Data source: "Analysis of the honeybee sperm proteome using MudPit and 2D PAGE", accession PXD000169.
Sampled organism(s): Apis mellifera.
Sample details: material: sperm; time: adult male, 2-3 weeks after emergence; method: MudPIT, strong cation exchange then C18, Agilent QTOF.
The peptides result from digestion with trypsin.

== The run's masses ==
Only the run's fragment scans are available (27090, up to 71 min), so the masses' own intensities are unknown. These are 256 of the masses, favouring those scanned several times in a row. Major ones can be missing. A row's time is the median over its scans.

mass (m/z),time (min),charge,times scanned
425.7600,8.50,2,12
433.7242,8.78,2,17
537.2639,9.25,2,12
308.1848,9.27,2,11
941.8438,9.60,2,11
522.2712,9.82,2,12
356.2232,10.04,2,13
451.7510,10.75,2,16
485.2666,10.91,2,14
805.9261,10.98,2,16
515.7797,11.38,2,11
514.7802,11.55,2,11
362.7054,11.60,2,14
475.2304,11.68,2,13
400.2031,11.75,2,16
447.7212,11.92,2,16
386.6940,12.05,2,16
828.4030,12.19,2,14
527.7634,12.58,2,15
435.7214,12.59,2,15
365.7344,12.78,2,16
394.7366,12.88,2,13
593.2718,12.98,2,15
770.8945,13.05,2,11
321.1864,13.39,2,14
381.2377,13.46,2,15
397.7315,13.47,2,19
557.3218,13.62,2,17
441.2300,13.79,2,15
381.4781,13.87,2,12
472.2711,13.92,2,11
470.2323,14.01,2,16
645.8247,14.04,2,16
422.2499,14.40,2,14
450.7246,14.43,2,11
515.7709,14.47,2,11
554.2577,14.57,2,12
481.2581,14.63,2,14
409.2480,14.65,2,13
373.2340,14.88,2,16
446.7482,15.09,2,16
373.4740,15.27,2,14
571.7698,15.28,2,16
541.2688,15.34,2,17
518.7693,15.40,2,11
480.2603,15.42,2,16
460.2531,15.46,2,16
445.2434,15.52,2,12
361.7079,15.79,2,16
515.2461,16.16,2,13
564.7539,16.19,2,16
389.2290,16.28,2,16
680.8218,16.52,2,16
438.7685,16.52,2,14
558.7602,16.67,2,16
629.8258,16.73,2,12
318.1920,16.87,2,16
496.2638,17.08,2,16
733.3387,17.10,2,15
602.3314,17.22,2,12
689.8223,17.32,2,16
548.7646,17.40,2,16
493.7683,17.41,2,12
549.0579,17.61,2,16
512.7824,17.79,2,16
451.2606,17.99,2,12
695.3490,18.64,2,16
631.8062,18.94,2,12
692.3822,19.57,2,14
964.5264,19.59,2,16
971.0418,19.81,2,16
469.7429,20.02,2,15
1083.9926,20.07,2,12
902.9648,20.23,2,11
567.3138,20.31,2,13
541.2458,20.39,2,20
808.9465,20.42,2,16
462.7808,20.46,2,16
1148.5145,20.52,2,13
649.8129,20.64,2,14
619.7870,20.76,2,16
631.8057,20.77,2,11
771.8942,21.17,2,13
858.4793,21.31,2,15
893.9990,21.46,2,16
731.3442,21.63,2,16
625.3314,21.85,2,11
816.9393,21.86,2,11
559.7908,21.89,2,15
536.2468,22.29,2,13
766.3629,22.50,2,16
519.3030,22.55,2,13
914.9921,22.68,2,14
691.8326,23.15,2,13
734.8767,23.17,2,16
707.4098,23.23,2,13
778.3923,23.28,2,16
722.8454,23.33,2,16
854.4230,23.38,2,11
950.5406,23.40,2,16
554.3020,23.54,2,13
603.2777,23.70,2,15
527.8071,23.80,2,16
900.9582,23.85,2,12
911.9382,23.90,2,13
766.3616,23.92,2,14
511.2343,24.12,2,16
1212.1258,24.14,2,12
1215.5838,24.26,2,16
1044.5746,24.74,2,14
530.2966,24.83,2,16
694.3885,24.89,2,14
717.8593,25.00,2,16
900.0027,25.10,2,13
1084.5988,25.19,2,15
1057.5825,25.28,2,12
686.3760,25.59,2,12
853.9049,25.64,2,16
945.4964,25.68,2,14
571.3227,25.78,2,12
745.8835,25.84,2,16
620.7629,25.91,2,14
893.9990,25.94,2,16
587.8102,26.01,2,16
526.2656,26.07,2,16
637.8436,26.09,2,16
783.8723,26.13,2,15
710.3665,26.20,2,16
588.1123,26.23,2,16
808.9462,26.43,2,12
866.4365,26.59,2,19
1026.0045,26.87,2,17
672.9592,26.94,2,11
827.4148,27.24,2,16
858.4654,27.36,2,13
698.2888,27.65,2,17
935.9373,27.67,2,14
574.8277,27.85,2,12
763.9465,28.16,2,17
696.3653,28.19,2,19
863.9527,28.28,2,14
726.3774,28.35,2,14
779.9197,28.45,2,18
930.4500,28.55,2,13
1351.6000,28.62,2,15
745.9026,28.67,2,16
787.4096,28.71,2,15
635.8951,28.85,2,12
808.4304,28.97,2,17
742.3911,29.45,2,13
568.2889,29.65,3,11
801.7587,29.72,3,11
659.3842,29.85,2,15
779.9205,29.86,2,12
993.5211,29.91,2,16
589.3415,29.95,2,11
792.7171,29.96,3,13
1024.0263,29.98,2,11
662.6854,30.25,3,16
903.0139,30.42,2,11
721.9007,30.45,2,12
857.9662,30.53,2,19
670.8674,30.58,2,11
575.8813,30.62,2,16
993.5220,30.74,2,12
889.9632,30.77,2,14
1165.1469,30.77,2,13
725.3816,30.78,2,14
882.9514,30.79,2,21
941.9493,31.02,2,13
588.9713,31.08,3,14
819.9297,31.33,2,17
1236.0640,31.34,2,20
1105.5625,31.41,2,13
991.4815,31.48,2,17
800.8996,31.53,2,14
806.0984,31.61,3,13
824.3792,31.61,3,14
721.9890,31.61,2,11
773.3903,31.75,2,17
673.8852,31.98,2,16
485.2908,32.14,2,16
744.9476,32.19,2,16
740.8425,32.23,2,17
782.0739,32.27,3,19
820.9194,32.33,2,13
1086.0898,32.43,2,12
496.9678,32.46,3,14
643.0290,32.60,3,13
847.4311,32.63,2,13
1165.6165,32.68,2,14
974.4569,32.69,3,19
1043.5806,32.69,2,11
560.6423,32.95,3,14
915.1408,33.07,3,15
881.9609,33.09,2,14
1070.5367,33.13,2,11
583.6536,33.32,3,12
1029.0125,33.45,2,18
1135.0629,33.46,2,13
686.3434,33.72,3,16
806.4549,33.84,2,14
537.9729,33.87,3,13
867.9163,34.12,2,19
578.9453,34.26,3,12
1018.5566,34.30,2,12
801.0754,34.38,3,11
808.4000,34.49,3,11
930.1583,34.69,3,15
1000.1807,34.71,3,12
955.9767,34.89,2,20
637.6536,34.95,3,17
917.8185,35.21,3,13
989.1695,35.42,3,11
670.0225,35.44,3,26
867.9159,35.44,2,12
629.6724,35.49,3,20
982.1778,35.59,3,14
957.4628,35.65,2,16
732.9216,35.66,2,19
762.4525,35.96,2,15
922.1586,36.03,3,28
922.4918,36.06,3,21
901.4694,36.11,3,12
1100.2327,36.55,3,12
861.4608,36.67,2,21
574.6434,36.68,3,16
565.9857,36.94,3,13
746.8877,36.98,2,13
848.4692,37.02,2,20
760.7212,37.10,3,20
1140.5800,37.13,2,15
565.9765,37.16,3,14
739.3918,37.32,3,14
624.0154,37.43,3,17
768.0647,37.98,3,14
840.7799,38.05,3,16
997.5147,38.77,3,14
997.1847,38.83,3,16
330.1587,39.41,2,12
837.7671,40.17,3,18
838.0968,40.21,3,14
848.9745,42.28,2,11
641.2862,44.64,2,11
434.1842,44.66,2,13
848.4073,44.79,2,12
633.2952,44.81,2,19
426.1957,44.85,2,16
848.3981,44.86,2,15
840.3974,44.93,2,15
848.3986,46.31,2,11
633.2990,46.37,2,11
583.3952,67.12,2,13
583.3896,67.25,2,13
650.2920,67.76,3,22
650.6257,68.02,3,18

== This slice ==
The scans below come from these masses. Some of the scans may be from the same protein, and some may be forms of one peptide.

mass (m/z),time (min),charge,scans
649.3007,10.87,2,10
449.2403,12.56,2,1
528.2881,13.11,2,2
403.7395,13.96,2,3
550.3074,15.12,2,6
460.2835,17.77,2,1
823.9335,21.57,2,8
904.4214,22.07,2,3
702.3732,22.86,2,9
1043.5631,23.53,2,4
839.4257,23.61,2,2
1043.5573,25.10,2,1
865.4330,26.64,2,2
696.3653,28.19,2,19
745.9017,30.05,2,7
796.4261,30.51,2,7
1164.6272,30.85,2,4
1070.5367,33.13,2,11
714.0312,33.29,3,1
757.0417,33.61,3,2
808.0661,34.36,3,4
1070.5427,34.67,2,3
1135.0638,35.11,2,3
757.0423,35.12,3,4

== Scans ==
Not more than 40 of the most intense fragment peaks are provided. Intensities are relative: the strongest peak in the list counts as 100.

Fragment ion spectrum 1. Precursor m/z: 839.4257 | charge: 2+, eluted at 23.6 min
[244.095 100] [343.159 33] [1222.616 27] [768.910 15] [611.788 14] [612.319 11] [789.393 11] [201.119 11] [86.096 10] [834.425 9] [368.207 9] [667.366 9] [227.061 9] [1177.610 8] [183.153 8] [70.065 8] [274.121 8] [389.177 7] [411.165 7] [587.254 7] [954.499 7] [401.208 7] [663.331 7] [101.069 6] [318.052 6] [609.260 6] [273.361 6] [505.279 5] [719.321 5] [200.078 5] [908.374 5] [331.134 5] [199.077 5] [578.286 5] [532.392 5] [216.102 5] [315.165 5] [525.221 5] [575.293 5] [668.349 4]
Putative IDs:
1. DQVLPQYLSEWATK (0.85)
2. something else (0.15)
Protein: Apoptosis-inducing factor 1, mitochondrial (LOC412212, A0A7M7GQU6)
What each peak is:
244.10	b2
343.16	b3
1222.62	y10
611.79	y10 2+
201.12	int LS
86.10	immonium L/I
834.43	y7
227.06	b2-NH3
70.07	immonium P
389.18	int PQY
663.33	b6-H2O
101.07	immonium Q
505.28	y4
216.10	a2
315.17	a3
668.35	y11 2+

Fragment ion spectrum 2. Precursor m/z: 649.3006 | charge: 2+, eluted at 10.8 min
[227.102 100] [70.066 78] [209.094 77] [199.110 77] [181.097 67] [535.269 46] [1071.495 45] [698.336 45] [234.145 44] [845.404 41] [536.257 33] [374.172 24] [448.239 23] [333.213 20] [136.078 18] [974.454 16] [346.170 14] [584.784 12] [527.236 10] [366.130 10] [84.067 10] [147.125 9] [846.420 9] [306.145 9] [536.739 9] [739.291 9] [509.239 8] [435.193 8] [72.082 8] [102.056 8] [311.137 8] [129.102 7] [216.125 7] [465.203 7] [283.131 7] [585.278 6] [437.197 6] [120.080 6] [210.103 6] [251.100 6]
Putative IDs:
1. EPPEFYSDVSK (0.99)
Protein: Apoptosis-inducing factor 1, mitochondrial (LOC412212, A0A7M7GQU6)
What each peak is:
227.10	b2
70.07	immonium P
209.09	b2-H2O
199.11	a2
535.27	y5
1071.50	y9
698.34	y6
234.15	y2
845.40	y7
536.26	y9 2+
374.17	int PEF
448.24	y4
333.21	y3
136.08	immonium Y
974.45	y8
584.78	y10 2+
366.13	int YSD
846.42	y7 13C
306.15	b3-H2O
739.29	int PEFYSD
435.19	b4-H2O
72.08	immonium V
102.06	a1
311.14	int FY
129.10	y1-H2O
465.20	int YSDV
585.28	y10 2+ 13C
120.08	immonium F
251.10	int YS

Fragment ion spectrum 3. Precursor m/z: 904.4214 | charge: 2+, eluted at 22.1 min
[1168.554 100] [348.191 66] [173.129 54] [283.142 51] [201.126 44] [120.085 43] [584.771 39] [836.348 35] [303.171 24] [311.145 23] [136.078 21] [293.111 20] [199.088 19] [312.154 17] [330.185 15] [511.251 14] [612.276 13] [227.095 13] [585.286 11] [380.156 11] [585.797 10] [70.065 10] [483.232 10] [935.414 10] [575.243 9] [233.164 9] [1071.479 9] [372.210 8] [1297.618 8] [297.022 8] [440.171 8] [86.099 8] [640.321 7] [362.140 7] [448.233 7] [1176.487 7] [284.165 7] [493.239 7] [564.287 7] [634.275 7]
Compared with scan 2, this peptide measures about 510.24 Da heavier. Shared peaks include that scan's y4, y9 and y10 2+.
Putative IDs:
1. SIFYEPPEFYSDVSK (0.90)
Protein: Apoptosis-inducing factor 1, mitochondrial (LOC412212, A0A7M7GQU6)
What each peak is:
1168.55	y10
348.19	b3
173.13	a2
201.13	b2
584.77	y10 2+
136.08	immonium Y
293.11	int YE
330.19	b3-H2O
511.25	b4
70.07	immonium P
1071.48	y9
1297.62	y11
86.10	immonium L/I
640.32	b5
448.23	y4
493.24	b4-H2O

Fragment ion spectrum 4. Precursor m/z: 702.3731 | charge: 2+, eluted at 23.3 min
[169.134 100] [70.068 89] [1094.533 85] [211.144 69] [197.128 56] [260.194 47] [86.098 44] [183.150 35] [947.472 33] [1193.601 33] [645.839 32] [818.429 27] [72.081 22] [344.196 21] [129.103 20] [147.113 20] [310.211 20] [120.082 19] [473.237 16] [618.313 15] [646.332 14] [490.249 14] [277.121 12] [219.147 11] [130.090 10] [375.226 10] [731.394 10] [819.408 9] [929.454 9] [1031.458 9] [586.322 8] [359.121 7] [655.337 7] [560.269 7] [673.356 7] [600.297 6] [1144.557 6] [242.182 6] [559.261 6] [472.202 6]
Putative IDs:
1. LPVFESLQDDLK (0.99)
Protein: Apoptosis-inducing factor 1, mitochondrial (LOC412212, A0A7M7GQU6)
What each peak is:
169.13	int PV-CO
70.07	immonium P
1094.53	y9
211.14	b2
197.13	int PV
260.19	y2
86.10	immonium L/I
183.15	a2
947.47	y8
1193.60	y10
645.84	y11 2+
818.43	y7
72.08	immonium V
344.20	int PVF
129.10	y1-H2O
147.11	y1
310.21	b3
120.08	immonium F
473.24	int PVFE
618.31	y5
646.33	y11 2+ 13C
490.25	y4
277.12	int FE
130.09	y1-NH3
375.23	y3
731.39	y6
929.45	y8-H2O
586.32	b5
359.12	int QDD
655.34	b6-H2O
560.27	int PVFES
673.36	b6
600.30	y5-H2O
1144.56	b10
242.18	y2-H2O
472.20	int LQDD

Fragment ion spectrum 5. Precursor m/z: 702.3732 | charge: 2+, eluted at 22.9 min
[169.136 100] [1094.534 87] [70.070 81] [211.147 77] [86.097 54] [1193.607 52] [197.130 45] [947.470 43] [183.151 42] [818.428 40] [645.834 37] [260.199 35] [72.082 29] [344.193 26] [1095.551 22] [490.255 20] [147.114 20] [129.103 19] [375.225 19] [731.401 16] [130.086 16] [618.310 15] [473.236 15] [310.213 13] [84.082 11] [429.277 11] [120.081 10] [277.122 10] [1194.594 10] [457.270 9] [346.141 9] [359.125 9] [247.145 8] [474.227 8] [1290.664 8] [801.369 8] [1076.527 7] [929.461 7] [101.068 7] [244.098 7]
Same precursor as scan 4 and at about the same time. Shared peaks include scan 4's y4, y5, y6, y7, y8, y9, y10 and y11 2+.
Putative IDs:
1. LPVFESLQDDLK (0.99)
Protein: Apoptosis-inducing factor 1, mitochondrial (LOC412212, A0A7M7GQU6)
What each peak is:
169.14	int PV-CO
1094.53	y9
211.15	b2
86.10	immonium L/I
1193.61	y10
197.13	int PV
947.47	y8
183.15	a2
818.43	y7
645.83	y11 2+
260.20	y2
72.08	immonium V
344.19	int PVF
1095.55	y9 13C
490.26	y4
147.11	y1
129.10	y1-H2O
375.23	y3
731.40	y6
130.09	y1-NH3
618.31	y5
473.24	int PVFE
310.21	b3
84.08	immonium K-NH3
120.08	immonium F
277.12	int FE
1194.59	y10 13C
359.13	int QDD
247.15	int VF
1290.66	y11
1076.53	y9-H2O
929.46	y8-H2O
101.07	immonium Q
244.10	int QD

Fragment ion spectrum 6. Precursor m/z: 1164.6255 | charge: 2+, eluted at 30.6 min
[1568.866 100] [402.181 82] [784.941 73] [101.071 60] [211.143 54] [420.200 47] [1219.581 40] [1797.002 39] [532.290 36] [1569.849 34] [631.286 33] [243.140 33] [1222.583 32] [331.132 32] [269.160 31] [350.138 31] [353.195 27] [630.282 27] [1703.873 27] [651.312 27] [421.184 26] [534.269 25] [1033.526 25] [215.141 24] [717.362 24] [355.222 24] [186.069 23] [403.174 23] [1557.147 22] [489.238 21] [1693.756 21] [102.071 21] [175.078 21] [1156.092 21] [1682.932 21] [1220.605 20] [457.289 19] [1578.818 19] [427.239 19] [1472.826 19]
Putative IDs:
1. NFSAIINPPQSIILAVGSTETR (0.60)
2. something else (0.40)
Protein: Acetyltransferase component of pyruvate dehydrogenase complex (LOC100576646, A0A7M7MQF4), if the peptide is right
What each peak is:
1568.87	y15
402.18	b4-H2O
784.94	y15 2+
101.07	immonium Q
420.20	b4
1569.85	y15 13C
331.13	b3-H2O
403.17	b4-NH3
489.24	y4-NH3
1156.09	parent-NH3 2+
1682.93	y16

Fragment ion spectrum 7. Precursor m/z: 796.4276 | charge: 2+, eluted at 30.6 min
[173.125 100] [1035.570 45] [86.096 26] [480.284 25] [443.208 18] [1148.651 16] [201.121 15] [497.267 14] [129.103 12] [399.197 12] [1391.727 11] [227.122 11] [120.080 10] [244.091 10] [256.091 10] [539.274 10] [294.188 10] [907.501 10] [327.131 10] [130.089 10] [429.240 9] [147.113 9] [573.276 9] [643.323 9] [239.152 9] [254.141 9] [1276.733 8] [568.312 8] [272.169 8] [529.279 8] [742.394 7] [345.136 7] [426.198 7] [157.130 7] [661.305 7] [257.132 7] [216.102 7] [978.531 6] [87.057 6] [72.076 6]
Putative IDs:
1. TVDGAIGAQWLSVFK (0.99)
Protein: Acetyltransferase component of pyruvate dehydrogenase complex (LOC100576646, A0A7M7MQF4)
What each peak is:
173.13	a2
1035.57	y9
86.10	immonium L/I
480.28	y4
443.21	int GAQW
1148.65	y10
201.12	b2
129.10	y1-H2O
1391.73	y13
120.08	immonium F
244.09	int DGA
539.27	b6-H2O
294.19	y2
907.50	y7
130.09	y1-NH3
147.11	y1
1276.73	y12
426.20	b5-H2O
978.53	y8

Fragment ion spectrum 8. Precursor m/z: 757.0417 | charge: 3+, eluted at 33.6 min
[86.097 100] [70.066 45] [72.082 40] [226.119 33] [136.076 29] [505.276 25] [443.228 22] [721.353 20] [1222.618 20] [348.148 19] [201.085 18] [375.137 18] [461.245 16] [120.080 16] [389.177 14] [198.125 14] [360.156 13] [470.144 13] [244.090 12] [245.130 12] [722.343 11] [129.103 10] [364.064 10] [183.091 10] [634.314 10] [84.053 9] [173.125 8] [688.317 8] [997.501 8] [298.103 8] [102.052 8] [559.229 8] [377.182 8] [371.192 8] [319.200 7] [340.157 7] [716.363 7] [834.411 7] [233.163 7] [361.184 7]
Compared with scan 1, the neutral mass is about 591.27 Da heavier. The peaks in common include that scan's y4, y7 and y10.
Putative IDs:
1. EAFIMDQVLPQYLSEWATK (0.99)
Protein: Apoptosis-inducing factor 1, mitochondrial (LOC412212, A0A7M7GQU6)
What each peak is:
86.10	immonium L/I
70.07	immonium P
72.08	immonium V
226.12	int PQ
136.08	immonium Y
505.28	y4
443.23	b4-H2O
721.35	y6
1222.62	y10
348.15	b3
201.09	b2
375.14	int MDQ
461.25	b4
120.08	immonium F
389.18	int PQY
198.13	int PQ-CO
360.16	int IMD
244.09	int DQ
245.13	int IM
129.10	y1-H2O
634.31	y5
997.50	y8
102.05	a1
319.20	y3
834.41	y7
361.18	y6 2+

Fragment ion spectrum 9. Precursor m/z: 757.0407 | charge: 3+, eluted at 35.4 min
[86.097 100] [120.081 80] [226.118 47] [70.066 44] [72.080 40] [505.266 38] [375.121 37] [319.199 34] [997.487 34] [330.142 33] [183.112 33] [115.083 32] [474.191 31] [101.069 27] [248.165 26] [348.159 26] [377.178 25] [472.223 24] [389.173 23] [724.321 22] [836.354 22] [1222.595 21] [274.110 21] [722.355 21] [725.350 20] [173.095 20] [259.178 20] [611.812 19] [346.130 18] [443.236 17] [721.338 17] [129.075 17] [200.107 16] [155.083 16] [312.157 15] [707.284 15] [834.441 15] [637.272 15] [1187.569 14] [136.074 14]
Same precursor as scan 8, but 2 min later. Shared peaks include that scan's y3, y4, y6, y8 and y10.
Putative IDs:
1. EAFIMDQVLPQYLSEWATK (0.99)
Protein: Apoptosis-inducing factor 1, mitochondrial (LOC412212, A0A7M7GQU6)
What each peak is:
86.10	immonium L/I
120.08	immonium F
226.12	int PQ
70.07	immonium P
72.08	immonium V
505.27	y4
319.20	y3
997.49	y8
330.14	b3-H2O
474.19	int SEWA
101.07	immonium Q
248.17	y2
348.16	b3
1222.60	y10
173.10	a2
611.81	y10 2+
443.24	b4-H2O
721.34	y6
707.28	b6
834.44	y7
136.07	immonium Y

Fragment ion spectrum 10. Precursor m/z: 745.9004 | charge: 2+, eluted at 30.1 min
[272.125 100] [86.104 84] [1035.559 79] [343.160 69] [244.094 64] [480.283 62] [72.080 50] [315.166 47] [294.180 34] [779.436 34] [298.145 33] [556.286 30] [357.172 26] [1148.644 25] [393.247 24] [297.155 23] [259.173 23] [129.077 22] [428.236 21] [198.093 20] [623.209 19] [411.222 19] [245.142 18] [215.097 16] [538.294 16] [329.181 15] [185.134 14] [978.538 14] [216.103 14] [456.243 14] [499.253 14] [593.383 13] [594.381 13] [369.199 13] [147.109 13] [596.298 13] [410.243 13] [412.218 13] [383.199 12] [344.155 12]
Relative to scan 7, this peptide measures about 101.05 Da lighter. The peaks in common include scan 7's y1, y2, y4, y8, y9 and y10.
Putative IDs:
1. VDGAIGAQWLSVFK (0.99)
Protein: Acetyltransferase component of pyruvate dehydrogenase complex (LOC100576646, A0A7M7MQF4)
What each peak is:
272.13	b3
1035.56	y9
343.16	b4
244.09	int DGA
480.28	y4
72.08	immonium V
315.17	a4
294.18	y2
779.44	y6
357.17	int DGAI
1148.64	y10
393.25	y3
215.10	b2
978.54	y8
456.24	b5
147.11	y1

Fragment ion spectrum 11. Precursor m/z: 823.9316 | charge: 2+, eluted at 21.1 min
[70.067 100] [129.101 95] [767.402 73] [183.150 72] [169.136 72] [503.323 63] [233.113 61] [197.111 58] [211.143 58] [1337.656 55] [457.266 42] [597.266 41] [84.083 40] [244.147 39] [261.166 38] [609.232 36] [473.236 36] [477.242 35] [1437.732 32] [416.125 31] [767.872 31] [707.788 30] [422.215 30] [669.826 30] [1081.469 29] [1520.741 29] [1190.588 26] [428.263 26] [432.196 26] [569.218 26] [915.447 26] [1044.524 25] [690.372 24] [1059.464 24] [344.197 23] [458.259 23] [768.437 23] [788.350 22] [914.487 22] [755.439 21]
Against scan 5, this peptide measures about 243.12 Da heavier. The peaks in common include scan 5's b2. Moved by the same mass, divided by the ion's charge: scan 5's y2 to 503.32 (y4 here), y8 to 1190.59 (y10 here), y9 to 1337.66 (y11 here), y11 2+ to 767.40 (y13 2+ here).
Putative IDs:
1. LPVFESLQDDLKDK (0.90)
Protein: Apoptosis-inducing factor 1, mitochondrial (LOC412212, A0A7M7GQU6)
What each peak is:
70.07	immonium P
129.10	y1-H2O
767.40	y13 2+
183.15	a2
503.32	y4
211.14	b2
1337.66	y11
457.27	b4
84.08	immonium K-NH3
473.24	int PVFE
422.22	y7-H2O 2+
1190.59	y10
1044.52	y9-NH3
344.20	int PVF
768.44	b7-H2O
914.49	b8

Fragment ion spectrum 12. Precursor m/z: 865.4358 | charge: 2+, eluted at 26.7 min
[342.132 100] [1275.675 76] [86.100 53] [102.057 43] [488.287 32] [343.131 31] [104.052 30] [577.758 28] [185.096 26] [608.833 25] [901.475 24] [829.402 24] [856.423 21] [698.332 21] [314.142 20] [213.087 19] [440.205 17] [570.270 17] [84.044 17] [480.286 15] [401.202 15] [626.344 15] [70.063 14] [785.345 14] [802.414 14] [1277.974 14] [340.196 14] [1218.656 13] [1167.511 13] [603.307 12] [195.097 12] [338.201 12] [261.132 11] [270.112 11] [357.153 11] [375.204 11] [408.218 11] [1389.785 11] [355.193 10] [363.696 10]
Putative IDs:
1. DPEIGGFLVNAELEAR (0.99)
Protein: Apoptosis-inducing factor 1, mitochondrial (LOC412212, A0A7M7GQU6)
What each peak is:
342.13	b3
1275.68	y12
86.10	immonium L/I
102.06	immonium E
488.29	y4
343.13	b3 13C
185.10	a2
901.48	y8
829.40	b8
856.42	parent-H2O 2+
698.33	b7-H2O
314.14	a3
213.09	b2
84.04	immonium E-H2O
70.06	immonium P
802.41	y7
1218.66	y11
375.20	y3

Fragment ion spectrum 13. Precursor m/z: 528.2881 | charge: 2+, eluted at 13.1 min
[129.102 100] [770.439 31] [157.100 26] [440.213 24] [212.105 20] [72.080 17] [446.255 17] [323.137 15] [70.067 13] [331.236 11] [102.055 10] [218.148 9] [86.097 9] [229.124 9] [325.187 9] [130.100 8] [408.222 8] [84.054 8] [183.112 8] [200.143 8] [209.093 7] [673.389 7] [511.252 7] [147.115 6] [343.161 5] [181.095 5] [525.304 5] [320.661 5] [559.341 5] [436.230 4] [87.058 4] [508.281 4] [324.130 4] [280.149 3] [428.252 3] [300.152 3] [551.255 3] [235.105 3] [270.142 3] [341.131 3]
Putative IDs:
1. GVEPNIDLAK (0.99)
Protein: Apoptosis-inducing factor 1, mitochondrial (LOC412212, A0A7M7GQU6)
What each peak is:
129.10	a2
770.44	y7
157.10	b2
440.21	int VEPN
212.11	int PN
72.08	immonium V
446.26	y4
70.07	immonium P
331.24	y3
102.06	immonium E
218.15	y2
86.10	immonium L/I
325.19	int PNI
200.14	y2-H2O
673.39	y6
147.12	y1
343.16	int NID
559.34	y5
87.06	immonium N
428.25	y4-H2O
300.15	int DLA

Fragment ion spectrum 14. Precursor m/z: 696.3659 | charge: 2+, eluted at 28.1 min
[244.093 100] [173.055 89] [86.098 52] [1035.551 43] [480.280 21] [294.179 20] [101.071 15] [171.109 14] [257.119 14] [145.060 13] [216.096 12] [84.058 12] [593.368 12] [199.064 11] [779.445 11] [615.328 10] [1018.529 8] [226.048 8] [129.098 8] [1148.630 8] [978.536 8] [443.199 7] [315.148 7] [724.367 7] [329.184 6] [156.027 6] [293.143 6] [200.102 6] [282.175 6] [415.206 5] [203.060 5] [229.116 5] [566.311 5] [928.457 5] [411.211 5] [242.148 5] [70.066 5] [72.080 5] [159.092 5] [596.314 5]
Against scan 10, the neutral mass is about 99.07 Da lighter. The peaks in common include scan 10's y2, y4, y6, y8, y9 and y10. Shifted by that mass: that scan's b3 to 173.06 (b2 here), b4 to 244.09 (b3 here).
Putative IDs:
1. DGAIGAQWLSVFK (0.99)
Protein: Acetyltransferase component of pyruvate dehydrogenase complex (LOC100576646, A0A7M7MQF4)
What each peak is:
244.09	b3
173.06	b2
86.10	immonium L/I
1035.55	y9
480.28	y4
294.18	y2
101.07	immonium Q
171.11	int IG
257.12	int GAQ
145.06	a2
216.10	a3
593.37	y5
779.45	y6
1018.53	y9-NH3
1148.63	y10
978.54	y8
443.20	int GAQW
315.15	int QW
200.10	int AQ
566.31	y10-NH3 2+
242.15	int GAI
72.08	immonium V
159.09	immonium W

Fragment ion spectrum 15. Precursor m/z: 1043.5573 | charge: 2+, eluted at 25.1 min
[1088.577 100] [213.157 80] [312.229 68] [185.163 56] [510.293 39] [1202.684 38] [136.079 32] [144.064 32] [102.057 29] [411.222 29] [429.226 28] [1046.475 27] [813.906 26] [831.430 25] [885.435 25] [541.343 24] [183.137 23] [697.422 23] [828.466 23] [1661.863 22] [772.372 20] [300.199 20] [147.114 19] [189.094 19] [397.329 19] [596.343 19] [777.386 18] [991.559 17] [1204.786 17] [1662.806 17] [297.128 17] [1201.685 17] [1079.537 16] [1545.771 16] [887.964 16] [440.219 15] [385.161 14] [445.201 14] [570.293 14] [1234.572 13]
Putative IDs:
1. VLVISEEDLPYMRPPLSK (0.99)
Protein: Apoptosis-inducing factor 1, mitochondrial (LOC412212, A0A7M7GQU6)
What each peak is:
1088.58	y9
213.16	b2
312.23	b3
185.16	a2
102.06	immonium E
831.43	y14 2+
885.44	b8
541.34	y5
697.42	y6
828.47	y7
1661.86	y14
147.11	y1
991.56	y8
1201.69	y10
1545.77	b13
887.96	y15 2+

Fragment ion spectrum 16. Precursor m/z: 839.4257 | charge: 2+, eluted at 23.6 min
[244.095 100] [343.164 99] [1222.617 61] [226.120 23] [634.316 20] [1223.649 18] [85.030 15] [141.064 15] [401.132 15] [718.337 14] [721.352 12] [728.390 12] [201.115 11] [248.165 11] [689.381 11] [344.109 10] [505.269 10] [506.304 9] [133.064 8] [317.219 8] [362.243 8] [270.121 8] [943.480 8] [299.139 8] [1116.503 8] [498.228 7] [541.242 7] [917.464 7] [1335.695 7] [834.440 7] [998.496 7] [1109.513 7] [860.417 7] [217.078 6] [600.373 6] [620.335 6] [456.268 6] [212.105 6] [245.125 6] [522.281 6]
The same precursor as scan 1 and at about the same time. Recurring here: that scan's b2, b3, y4, y7 and y10.
Putative IDs:
1. DQVLPQYLSEWATK (0.99)
Protein: Apoptosis-inducing factor 1, mitochondrial (LOC412212, A0A7M7GQU6)
What each peak is:
244.10	b2
343.16	b3
1222.62	y10
226.12	int PQ
634.32	y5
718.34	int PQYLSE
721.35	y6
248.17	y2
505.27	y4
1335.70	y11
834.44	y7

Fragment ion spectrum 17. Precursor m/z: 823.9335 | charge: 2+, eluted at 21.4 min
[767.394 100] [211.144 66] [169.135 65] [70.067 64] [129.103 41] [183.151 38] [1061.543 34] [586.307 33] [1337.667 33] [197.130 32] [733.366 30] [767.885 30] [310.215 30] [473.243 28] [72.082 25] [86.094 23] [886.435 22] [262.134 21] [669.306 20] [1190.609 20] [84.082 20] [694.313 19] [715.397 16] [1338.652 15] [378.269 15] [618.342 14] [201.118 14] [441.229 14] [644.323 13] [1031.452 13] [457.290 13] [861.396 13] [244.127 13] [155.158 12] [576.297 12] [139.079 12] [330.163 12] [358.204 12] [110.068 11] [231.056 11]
The same precursor as scan 11 and at about the same time. Recurring here: scan 11's b2, y10, y11 and y13 2+.
Putative IDs:
1. LPVFESLQDDLKDK (0.99)
Protein: Apoptosis-inducing factor 1, mitochondrial (LOC412212, A0A7M7GQU6)
What each peak is:
767.39	y13 2+
211.14	b2
169.14	int PV-CO
70.07	immonium P
129.10	y1-H2O
183.15	a2
1061.54	y9
586.31	b5
1337.67	y11
197.13	int PV
733.37	y6
767.89	y13 2+ 13C
310.22	b3
473.24	int PVFE
72.08	immonium V
86.09	immonium L/I
262.13	y2
1190.61	y10
84.08	immonium K-NH3
1338.65	y11 13C
618.34	y5
457.29	b4
244.13	y2-H2O
330.16	int ESL
231.06	int DD

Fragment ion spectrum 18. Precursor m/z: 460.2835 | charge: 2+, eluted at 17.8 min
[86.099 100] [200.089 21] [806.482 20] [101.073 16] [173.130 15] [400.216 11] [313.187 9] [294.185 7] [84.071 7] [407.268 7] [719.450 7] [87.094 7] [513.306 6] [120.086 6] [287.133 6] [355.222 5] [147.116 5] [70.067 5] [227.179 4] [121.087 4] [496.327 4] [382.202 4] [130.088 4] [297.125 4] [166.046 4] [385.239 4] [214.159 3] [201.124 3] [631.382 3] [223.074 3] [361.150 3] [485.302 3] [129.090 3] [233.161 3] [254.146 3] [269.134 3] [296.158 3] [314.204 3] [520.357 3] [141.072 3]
Putative IDs:
1. ISAQLLFK (0.99)
Protein: Apoptosis-inducing factor 1, mitochondrial (LOC412212, A0A7M7GQU6)
What each peak is:
86.10	immonium L/I
806.48	y7
101.07	immonium Q
173.13	a2
400.22	b4
313.19	int AQL
294.19	y2
407.27	y3
719.45	y6
513.31	b5
287.13	int SAQ
147.12	y1
227.18	int LL
130.09	y1-NH3
201.12	b2
631.38	y5-NH3
520.36	y4

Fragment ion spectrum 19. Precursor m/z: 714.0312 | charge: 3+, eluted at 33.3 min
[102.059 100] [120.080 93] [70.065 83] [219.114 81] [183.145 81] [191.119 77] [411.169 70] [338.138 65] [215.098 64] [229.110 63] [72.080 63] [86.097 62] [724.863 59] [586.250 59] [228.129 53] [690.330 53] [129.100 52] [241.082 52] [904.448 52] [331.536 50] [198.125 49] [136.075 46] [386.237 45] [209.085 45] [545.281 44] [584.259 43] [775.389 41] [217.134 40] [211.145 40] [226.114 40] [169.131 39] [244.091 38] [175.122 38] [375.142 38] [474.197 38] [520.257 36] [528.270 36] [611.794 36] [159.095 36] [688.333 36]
Putative IDs:
1. AFIMDQVLPQYLSEWATK (0.60)
2. something else (0.40)
Protein: Apoptosis-inducing factor 1, mitochondrial (LOC412212, A0A7M7GQU6), if the peptide is right
What each peak is:
120.08	immonium F
70.07	immonium P
219.11	b2
191.12	a2
72.08	immonium V
86.10	immonium L/I
129.10	y1-H2O
136.08	immonium Y
474.20	int MDQV
611.79	y10 2+
688.33	b6-H2O

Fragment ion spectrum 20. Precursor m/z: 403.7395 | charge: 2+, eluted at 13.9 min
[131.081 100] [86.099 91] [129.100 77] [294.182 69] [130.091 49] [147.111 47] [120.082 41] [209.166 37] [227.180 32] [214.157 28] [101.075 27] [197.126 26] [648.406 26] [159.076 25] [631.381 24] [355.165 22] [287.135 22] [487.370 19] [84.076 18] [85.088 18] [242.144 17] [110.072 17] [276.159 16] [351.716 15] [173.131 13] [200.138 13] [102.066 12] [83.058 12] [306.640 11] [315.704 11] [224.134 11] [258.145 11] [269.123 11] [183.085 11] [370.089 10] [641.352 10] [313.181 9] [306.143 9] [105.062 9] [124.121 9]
Against scan 18, the neutral mass is about 113.09 Da lighter. The peaks in common include that scan's y1 and y2. Moved by the same mass: that scan's b4 to 287.14 (b3 here).
Putative IDs:
1. SAQLLFK (0.99)
Protein: Apoptosis-inducing factor 1, mitochondrial (LOC412212, A0A7M7GQU6)
What each peak is:
131.08	a2
129.10	y1-H2O
294.18	y2
147.11	y1
120.08	immonium F
648.41	y5
159.08	b2
631.38	y5-NH3
287.14	b3
351.72	y6-NH3 2+
269.12	b3-H2O
313.18	int AQL

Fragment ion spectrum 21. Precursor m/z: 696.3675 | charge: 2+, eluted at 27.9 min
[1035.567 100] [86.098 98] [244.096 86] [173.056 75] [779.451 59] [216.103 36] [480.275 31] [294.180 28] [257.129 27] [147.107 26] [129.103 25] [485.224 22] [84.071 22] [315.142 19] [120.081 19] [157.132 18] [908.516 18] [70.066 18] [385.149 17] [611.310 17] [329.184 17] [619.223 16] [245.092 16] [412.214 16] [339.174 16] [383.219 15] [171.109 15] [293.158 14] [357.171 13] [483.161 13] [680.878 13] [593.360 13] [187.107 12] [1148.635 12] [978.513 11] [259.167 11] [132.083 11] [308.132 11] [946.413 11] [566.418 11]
Same precursor as scan 14 and at about the same time. Recurring here: scan 14's b2, b3, y2, y4, y5, y6, y9 and y10.
Putative IDs:
1. DGAIGAQWLSVFK (0.99)
Protein: Acetyltransferase component of pyruvate dehydrogenase complex (LOC100576646, A0A7M7MQF4)
What each peak is:
1035.57	y9
86.10	immonium L/I
244.10	b3
173.06	b2
779.45	y6
216.10	a3
480.28	y4
294.18	y2
147.11	y1
129.10	y1-H2O
485.22	b6
315.14	int QW
120.08	immonium F
329.18	a4
339.17	b4-H2O
171.11	int IG
357.17	b4
593.36	y5
187.11	int SV
1148.64	y10
978.51	y8

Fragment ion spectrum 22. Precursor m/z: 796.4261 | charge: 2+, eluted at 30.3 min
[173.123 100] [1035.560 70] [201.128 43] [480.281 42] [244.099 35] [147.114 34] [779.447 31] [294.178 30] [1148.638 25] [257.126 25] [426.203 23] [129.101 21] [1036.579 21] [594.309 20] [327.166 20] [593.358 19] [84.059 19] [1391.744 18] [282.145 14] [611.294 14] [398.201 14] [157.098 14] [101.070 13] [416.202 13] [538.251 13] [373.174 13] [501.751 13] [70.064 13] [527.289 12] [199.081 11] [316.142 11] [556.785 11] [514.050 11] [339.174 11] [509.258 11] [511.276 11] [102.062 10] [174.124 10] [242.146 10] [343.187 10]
Same precursor as scan 7 and at about the same time. The peaks in common include scan 7's b2, y1, y4, y9, y10 and y13.
Putative IDs:
1. TVDGAIGAQWLSVFK (0.99)
Protein: Acetyltransferase component of pyruvate dehydrogenase complex (LOC100576646, A0A7M7MQF4)
What each peak is:
173.12	a2
1035.56	y9
201.13	b2
480.28	y4
147.11	y1
779.45	y6
294.18	y2
1148.64	y10
257.13	int GAQ
426.20	b5-H2O
129.10	y1-H2O
1036.58	y9 13C
593.36	y5
1391.74	y13
101.07	immonium Q
373.17	b4
316.14	b3
174.12	a2 13C
242.15	int GAI

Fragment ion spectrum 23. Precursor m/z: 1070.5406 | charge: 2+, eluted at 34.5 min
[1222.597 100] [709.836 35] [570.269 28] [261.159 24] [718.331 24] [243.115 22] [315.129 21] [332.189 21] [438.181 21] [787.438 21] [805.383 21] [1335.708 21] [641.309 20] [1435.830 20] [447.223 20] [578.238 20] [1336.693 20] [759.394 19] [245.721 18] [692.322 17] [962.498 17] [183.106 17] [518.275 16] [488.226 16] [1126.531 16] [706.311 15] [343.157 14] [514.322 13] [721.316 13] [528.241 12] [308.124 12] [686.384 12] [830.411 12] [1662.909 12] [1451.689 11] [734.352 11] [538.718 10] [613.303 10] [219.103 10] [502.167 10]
Relative to scan 1, this peptide measures about 462.23 Da heavier. Recurring here: scan 1's y10. Moved by the same mass: scan 1's b2 to 706.31 (b6 here), b3 to 805.38 (b7 here).
Putative IDs:
1. AFIMDQVLPQYLSEWATK (0.60)
2. something else (0.40)
Protein: Apoptosis-inducing factor 1, mitochondrial (LOC412212, A0A7M7GQU6), if the peptide is right
What each peak is:
1222.60	y10
718.33	int PQYLSE
332.19	b3
805.38	b7
1335.71	y11
578.24	b5
1336.69	y11 13C
1126.53	b10-NH3
706.31	b6
343.16	int DQV
830.41	y14-H2O 2+
219.10	b2

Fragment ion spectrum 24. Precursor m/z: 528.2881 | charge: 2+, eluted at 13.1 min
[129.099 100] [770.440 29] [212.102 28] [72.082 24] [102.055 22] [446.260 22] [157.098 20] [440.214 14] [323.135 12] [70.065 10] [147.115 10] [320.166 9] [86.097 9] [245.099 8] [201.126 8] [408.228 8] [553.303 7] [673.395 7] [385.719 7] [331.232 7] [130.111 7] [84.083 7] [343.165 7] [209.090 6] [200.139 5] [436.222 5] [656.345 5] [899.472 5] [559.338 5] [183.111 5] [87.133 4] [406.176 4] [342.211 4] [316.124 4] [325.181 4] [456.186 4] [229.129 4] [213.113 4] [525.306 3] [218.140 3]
The same precursor as scan 13 and at about the same time. Recurring here: scan 13's b2, y1, y3, y4, y5, y6 and y7.
Putative IDs:
1. GVEPNIDLAK (0.99)
Protein: Apoptosis-inducing factor 1, mitochondrial (LOC412212, A0A7M7GQU6)
What each peak is:
129.10	a2
770.44	y7
212.10	int PN
72.08	immonium V
102.06	immonium E
446.26	y4
157.10	b2
440.21	int VEPN
70.07	immonium P
147.12	y1
86.10	immonium L/I
201.13	y2-NH3
553.30	int PNIDL
673.40	y6
385.72	y7 2+
331.23	y3
84.08	immonium K-NH3
343.17	int NID
200.14	y2-H2O
656.35	y6-NH3
899.47	y8
559.34	y5
325.18	int PNI

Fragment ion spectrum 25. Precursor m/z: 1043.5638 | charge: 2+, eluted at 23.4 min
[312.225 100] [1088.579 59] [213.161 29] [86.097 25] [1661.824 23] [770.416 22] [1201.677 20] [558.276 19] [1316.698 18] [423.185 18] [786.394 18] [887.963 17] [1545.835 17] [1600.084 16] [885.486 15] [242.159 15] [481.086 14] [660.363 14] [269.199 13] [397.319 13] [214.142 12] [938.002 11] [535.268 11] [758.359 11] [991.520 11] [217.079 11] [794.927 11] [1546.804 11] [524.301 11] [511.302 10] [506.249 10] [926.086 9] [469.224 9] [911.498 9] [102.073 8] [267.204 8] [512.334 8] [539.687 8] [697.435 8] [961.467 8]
Same precursor as scan 15, but 2 min earlier. Shared peaks include that scan's b2, b3, y6, y9, y10 and y15 2+.
Putative IDs:
1. VLVISEEDLPYMRPPLSK (0.99)
Protein: Apoptosis-inducing factor 1, mitochondrial (LOC412212, A0A7M7GQU6)
What each peak is:
312.23	b3
1088.58	y9
213.16	b2
86.10	immonium L/I
1661.82	y14
770.42	b7
1201.68	y10
1316.70	y11
887.96	y15 2+
1545.84	b13
885.49	b8
991.52	y8
217.08	int SE
524.30	y5-NH3
512.33	b5
697.44	y6

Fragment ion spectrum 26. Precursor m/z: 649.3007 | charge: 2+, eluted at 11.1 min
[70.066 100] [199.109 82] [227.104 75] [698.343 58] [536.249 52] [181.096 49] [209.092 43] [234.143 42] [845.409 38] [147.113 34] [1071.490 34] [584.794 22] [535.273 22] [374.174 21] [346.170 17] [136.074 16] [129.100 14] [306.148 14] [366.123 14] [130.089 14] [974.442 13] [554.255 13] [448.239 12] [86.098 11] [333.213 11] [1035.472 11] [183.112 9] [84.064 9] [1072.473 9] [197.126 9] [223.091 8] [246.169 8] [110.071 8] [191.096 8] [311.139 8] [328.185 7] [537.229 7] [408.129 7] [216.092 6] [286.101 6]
The same precursor as scan 2 and at about the same time. The peaks in common include scan 2's y4, y5, y6, y7, y8, y9, y9 2+ and y10 2+.
Putative IDs:
1. EPPEFYSDVSK (0.99)
Protein: Apoptosis-inducing factor 1, mitochondrial (LOC412212, A0A7M7GQU6)
What each peak is:
70.07	immonium P
199.11	a2
227.10	b2
698.34	y6
536.25	y9 2+
209.09	b2-H2O
234.14	y2
845.41	y7
147.11	y1
1071.49	y9
584.79	y10 2+
535.27	y5
374.17	int PEF
136.07	immonium Y
129.10	y1-H2O
306.15	b3-H2O
130.09	y1-NH3
974.44	y8
448.24	y4
333.21	y3
311.14	int FY
537.23	int PEFY

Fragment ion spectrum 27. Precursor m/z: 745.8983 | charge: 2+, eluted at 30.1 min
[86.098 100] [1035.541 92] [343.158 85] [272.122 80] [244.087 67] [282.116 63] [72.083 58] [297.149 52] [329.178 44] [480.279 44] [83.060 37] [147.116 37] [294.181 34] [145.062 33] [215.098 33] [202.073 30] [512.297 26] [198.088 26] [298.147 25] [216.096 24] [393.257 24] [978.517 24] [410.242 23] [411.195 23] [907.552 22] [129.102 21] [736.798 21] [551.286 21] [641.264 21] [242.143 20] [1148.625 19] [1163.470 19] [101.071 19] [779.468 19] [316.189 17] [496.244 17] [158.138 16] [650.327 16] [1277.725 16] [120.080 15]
The same precursor as scan 10 and at about the same time. Shared peaks include that scan's b3, b4, y2, y3, y4, y8, y9 and y10.
Putative IDs:
1. VDGAIGAQWLSVFK (0.99)
Protein: Acetyltransferase component of pyruvate dehydrogenase complex (LOC100576646, A0A7M7MQF4)
What each peak is:
86.10	immonium L/I
1035.54	y9
343.16	b4
272.12	b3
244.09	int DGA
72.08	immonium V
480.28	y4
147.12	y1
294.18	y2
215.10	b2
393.26	y3
978.52	y8
129.10	y1-H2O
242.14	int GAI
1148.63	y10
101.07	immonium Q
779.47	y6
120.08	immonium F

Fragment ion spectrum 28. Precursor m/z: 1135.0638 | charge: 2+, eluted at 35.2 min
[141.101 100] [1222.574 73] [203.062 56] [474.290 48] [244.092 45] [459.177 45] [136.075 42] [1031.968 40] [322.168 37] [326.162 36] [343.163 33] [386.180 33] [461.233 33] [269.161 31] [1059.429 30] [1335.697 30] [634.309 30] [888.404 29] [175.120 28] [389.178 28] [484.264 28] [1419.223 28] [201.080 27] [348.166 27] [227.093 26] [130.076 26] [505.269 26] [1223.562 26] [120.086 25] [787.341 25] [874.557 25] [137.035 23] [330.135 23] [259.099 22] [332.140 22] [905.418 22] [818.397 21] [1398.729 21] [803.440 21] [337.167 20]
Same neutral mass as scan 8, in a different charge state, but 2 min later. The peaks in common include scan 8's b2, b4, y4 and y5.
Putative IDs:
1. EAFIMDQVLPQYLSEWATK (0.90)
Protein: Apoptosis-inducing factor 1, mitochondrial (LOC412212, A0A7M7GQU6)
What each peak is:
1222.57	y10
136.08	immonium Y
461.23	b4
1335.70	y11
634.31	y5
389.18	int PQY
201.08	b2
348.17	b3
505.27	y4
1223.56	y10 13C
330.14	b3-H2O

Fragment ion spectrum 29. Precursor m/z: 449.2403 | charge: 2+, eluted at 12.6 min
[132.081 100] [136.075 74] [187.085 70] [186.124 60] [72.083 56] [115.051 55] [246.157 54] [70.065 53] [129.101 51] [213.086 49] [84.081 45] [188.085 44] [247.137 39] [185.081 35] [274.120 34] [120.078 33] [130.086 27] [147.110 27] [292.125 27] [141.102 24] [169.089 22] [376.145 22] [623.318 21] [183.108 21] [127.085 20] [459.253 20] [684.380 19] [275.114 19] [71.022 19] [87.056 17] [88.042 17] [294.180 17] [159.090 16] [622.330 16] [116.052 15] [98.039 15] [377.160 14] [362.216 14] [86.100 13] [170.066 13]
Putative IDs:
1. NVYQVFK (0.80)
2. something else (0.20)
Protein: Apoptosis-inducing factor 1, mitochondrial (LOC412212, A0A7M7GQU6), if the peptide is right
What each peak is:
136.08	immonium Y
186.12	a2
72.08	immonium V
129.10	y1-H2O
84.08	immonium K-NH3
120.08	immonium F
130.09	y1-NH3
147.11	y1
684.38	y5
87.06	a1
294.18	y2

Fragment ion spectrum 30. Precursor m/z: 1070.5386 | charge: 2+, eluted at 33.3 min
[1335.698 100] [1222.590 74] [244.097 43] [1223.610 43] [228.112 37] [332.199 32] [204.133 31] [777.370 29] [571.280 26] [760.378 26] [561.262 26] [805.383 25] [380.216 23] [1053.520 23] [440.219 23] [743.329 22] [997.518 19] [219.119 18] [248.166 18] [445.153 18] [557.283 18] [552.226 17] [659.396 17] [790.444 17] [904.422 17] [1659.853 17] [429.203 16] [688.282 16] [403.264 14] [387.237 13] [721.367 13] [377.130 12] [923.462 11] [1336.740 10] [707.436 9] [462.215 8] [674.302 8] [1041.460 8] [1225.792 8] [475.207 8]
Against scan 9, this peptide measures about 129.04 Da lighter. The peaks in common include scan 9's y2 and y10. Shifted by that mass: that scan's b3 to 219.12 (b2 here).
Putative IDs:
1. AFIMDQVLPQYLSEWATK (0.90)
Protein: Apoptosis-inducing factor 1, mitochondrial (LOC412212, A0A7M7GQU6)
What each peak is:
1335.70	y11
1222.59	y10
1223.61	y10 13C
332.20	b3
805.38	b7
997.52	y8
219.12	b2
248.17	y2
1659.85	y14-H2O
721.37	y6

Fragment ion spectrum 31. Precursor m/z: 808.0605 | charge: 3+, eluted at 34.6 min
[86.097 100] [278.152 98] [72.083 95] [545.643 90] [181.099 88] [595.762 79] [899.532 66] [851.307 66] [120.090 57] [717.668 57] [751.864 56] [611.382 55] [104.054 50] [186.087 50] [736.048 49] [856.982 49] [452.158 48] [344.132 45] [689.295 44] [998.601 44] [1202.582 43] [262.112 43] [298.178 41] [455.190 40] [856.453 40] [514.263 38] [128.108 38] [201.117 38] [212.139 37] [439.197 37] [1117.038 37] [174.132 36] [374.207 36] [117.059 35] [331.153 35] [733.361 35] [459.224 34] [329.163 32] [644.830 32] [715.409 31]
Putative IDs: unidentified

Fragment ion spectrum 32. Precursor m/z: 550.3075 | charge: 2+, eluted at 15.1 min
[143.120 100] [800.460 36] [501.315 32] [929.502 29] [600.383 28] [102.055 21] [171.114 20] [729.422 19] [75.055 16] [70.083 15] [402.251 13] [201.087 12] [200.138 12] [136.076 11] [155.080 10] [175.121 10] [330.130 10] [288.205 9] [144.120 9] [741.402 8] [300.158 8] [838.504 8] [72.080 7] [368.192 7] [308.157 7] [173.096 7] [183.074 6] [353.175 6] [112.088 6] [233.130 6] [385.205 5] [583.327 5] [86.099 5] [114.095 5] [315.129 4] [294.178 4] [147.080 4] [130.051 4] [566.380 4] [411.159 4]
Putative IDs:
1. LGEEQLAALR (0.80)
2. something else (0.20)
Protein: Uncharacterized protein LOC408897 isoform X1 (LOC408897, A0A7M7MKQ8), if the peptide is right
What each peak is:
143.12	a2
800.46	y7
929.50	y8
102.06	immonium E
171.11	b2
175.12	y1
288.21	y2
741.40	b7
300.16	b3
112.09	immonium R-NH3
86.10	immonium L/I

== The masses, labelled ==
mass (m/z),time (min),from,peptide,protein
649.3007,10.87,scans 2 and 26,EPPEFYSDVSK,"Apoptosis-inducing factor 1, mitochondrial (A0A7M7GQU6)"
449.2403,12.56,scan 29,NVYQVFK (uncertain),"Apoptosis-inducing factor 1, mitochondrial (A0A7M7GQU6), if the peptide is right"
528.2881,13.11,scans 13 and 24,GVEPNIDLAK,"Apoptosis-inducing factor 1, mitochondrial (A0A7M7GQU6)"
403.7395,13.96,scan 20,SAQLLFK,"Apoptosis-inducing factor 1, mitochondrial (A0A7M7GQU6)"
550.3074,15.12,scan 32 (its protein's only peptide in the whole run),LGEEQLAALR (uncertain),"Uncharacterized protein LOC408897 isoform X1 (A0A7M7MKQ8), if the peptide is right (rests on one peptide)"
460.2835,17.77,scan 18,ISAQLLFK,"Apoptosis-inducing factor 1, mitochondrial (A0A7M7GQU6)"
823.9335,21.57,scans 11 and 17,LPVFESLQDDLKDK,"Apoptosis-inducing factor 1, mitochondrial (A0A7M7GQU6)"
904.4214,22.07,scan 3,SIFYEPPEFYSDVSK,"Apoptosis-inducing factor 1, mitochondrial (A0A7M7GQU6)"
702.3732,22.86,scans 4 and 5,LPVFESLQDDLK,"Apoptosis-inducing factor 1, mitochondrial (A0A7M7GQU6)"
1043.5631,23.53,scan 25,VLVISEEDLPYMRPPLSK,"Apoptosis-inducing factor 1, mitochondrial (A0A7M7GQU6)"
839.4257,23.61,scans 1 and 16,DQVLPQYLSEWATK,"Apoptosis-inducing factor 1, mitochondrial (A0A7M7GQU6)"
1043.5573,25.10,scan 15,VLVISEEDLPYMRPPLSK,"Apoptosis-inducing factor 1, mitochondrial (A0A7M7GQU6)"
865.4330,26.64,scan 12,DPEIGGFLVNAELEAR,"Apoptosis-inducing factor 1, mitochondrial (A0A7M7GQU6)"
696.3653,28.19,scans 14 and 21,DGAIGAQWLSVFK,Acetyltransferase component of pyruvate dehydrogenase complex (A0A7M7MQF4)
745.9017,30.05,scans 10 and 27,VDGAIGAQWLSVFK,Acetyltransferase component of pyruvate dehydrogenase complex (A0A7M7MQF4)
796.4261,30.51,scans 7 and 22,TVDGAIGAQWLSVFK,Acetyltransferase component of pyruvate dehydrogenase complex (A0A7M7MQF4)
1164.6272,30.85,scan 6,NFSAIINPPQSIILAVGSTETR (uncertain),"Acetyltransferase component of pyruvate dehydrogenase complex (A0A7M7MQF4), if the peptide is right"
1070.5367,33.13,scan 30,AFIMDQVLPQYLSEWATK,"Apoptosis-inducing factor 1, mitochondrial (A0A7M7GQU6)"
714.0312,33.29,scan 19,AFIMDQVLPQYLSEWATK (uncertain),"Apoptosis-inducing factor 1, mitochondrial (A0A7M7GQU6), if the peptide is right"
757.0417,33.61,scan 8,EAFIMDQVLPQYLSEWATK,"Apoptosis-inducing factor 1, mitochondrial (A0A7M7GQU6)"
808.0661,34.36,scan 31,not assigned,-
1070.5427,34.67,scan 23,AFIMDQVLPQYLSEWATK (uncertain),"Apoptosis-inducing factor 1, mitochondrial (A0A7M7GQU6), if the peptide is right"
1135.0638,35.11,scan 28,EAFIMDQVLPQYLSEWATK,"Apoptosis-inducing factor 1, mitochondrial (A0A7M7GQU6)"
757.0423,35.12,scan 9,EAFIMDQVLPQYLSEWATK,"Apoptosis-inducing factor 1, mitochondrial (A0A7M7GQU6)"

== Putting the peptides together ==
- Scans 1, 2, 3, 4, 5, 8, 9, 11, 12, 13, 15, 16, 17, 18, 20, 24, 25, 26, 28 and 30: 12 peptides of Apoptosis-inducing factor 1, mitochondrial (LOC412212, A0A7M7GQU6). These scans cover residues 201-218, 228-235, 243-257, 308-321, 378-396, 441-450 and 457-472 of its 661 residues. Scans 19, 23 and 29 may belong here too.
- Scans 7, 10, 14, 21, 22 and 27: 3 peptides of Acetyltransferase component of pyruvate dehydrogenase complex (LOC100576646, A0A7M7MQF4). These scans cover residues 478-492 of its 503 residues. Scan 6 may belong here too.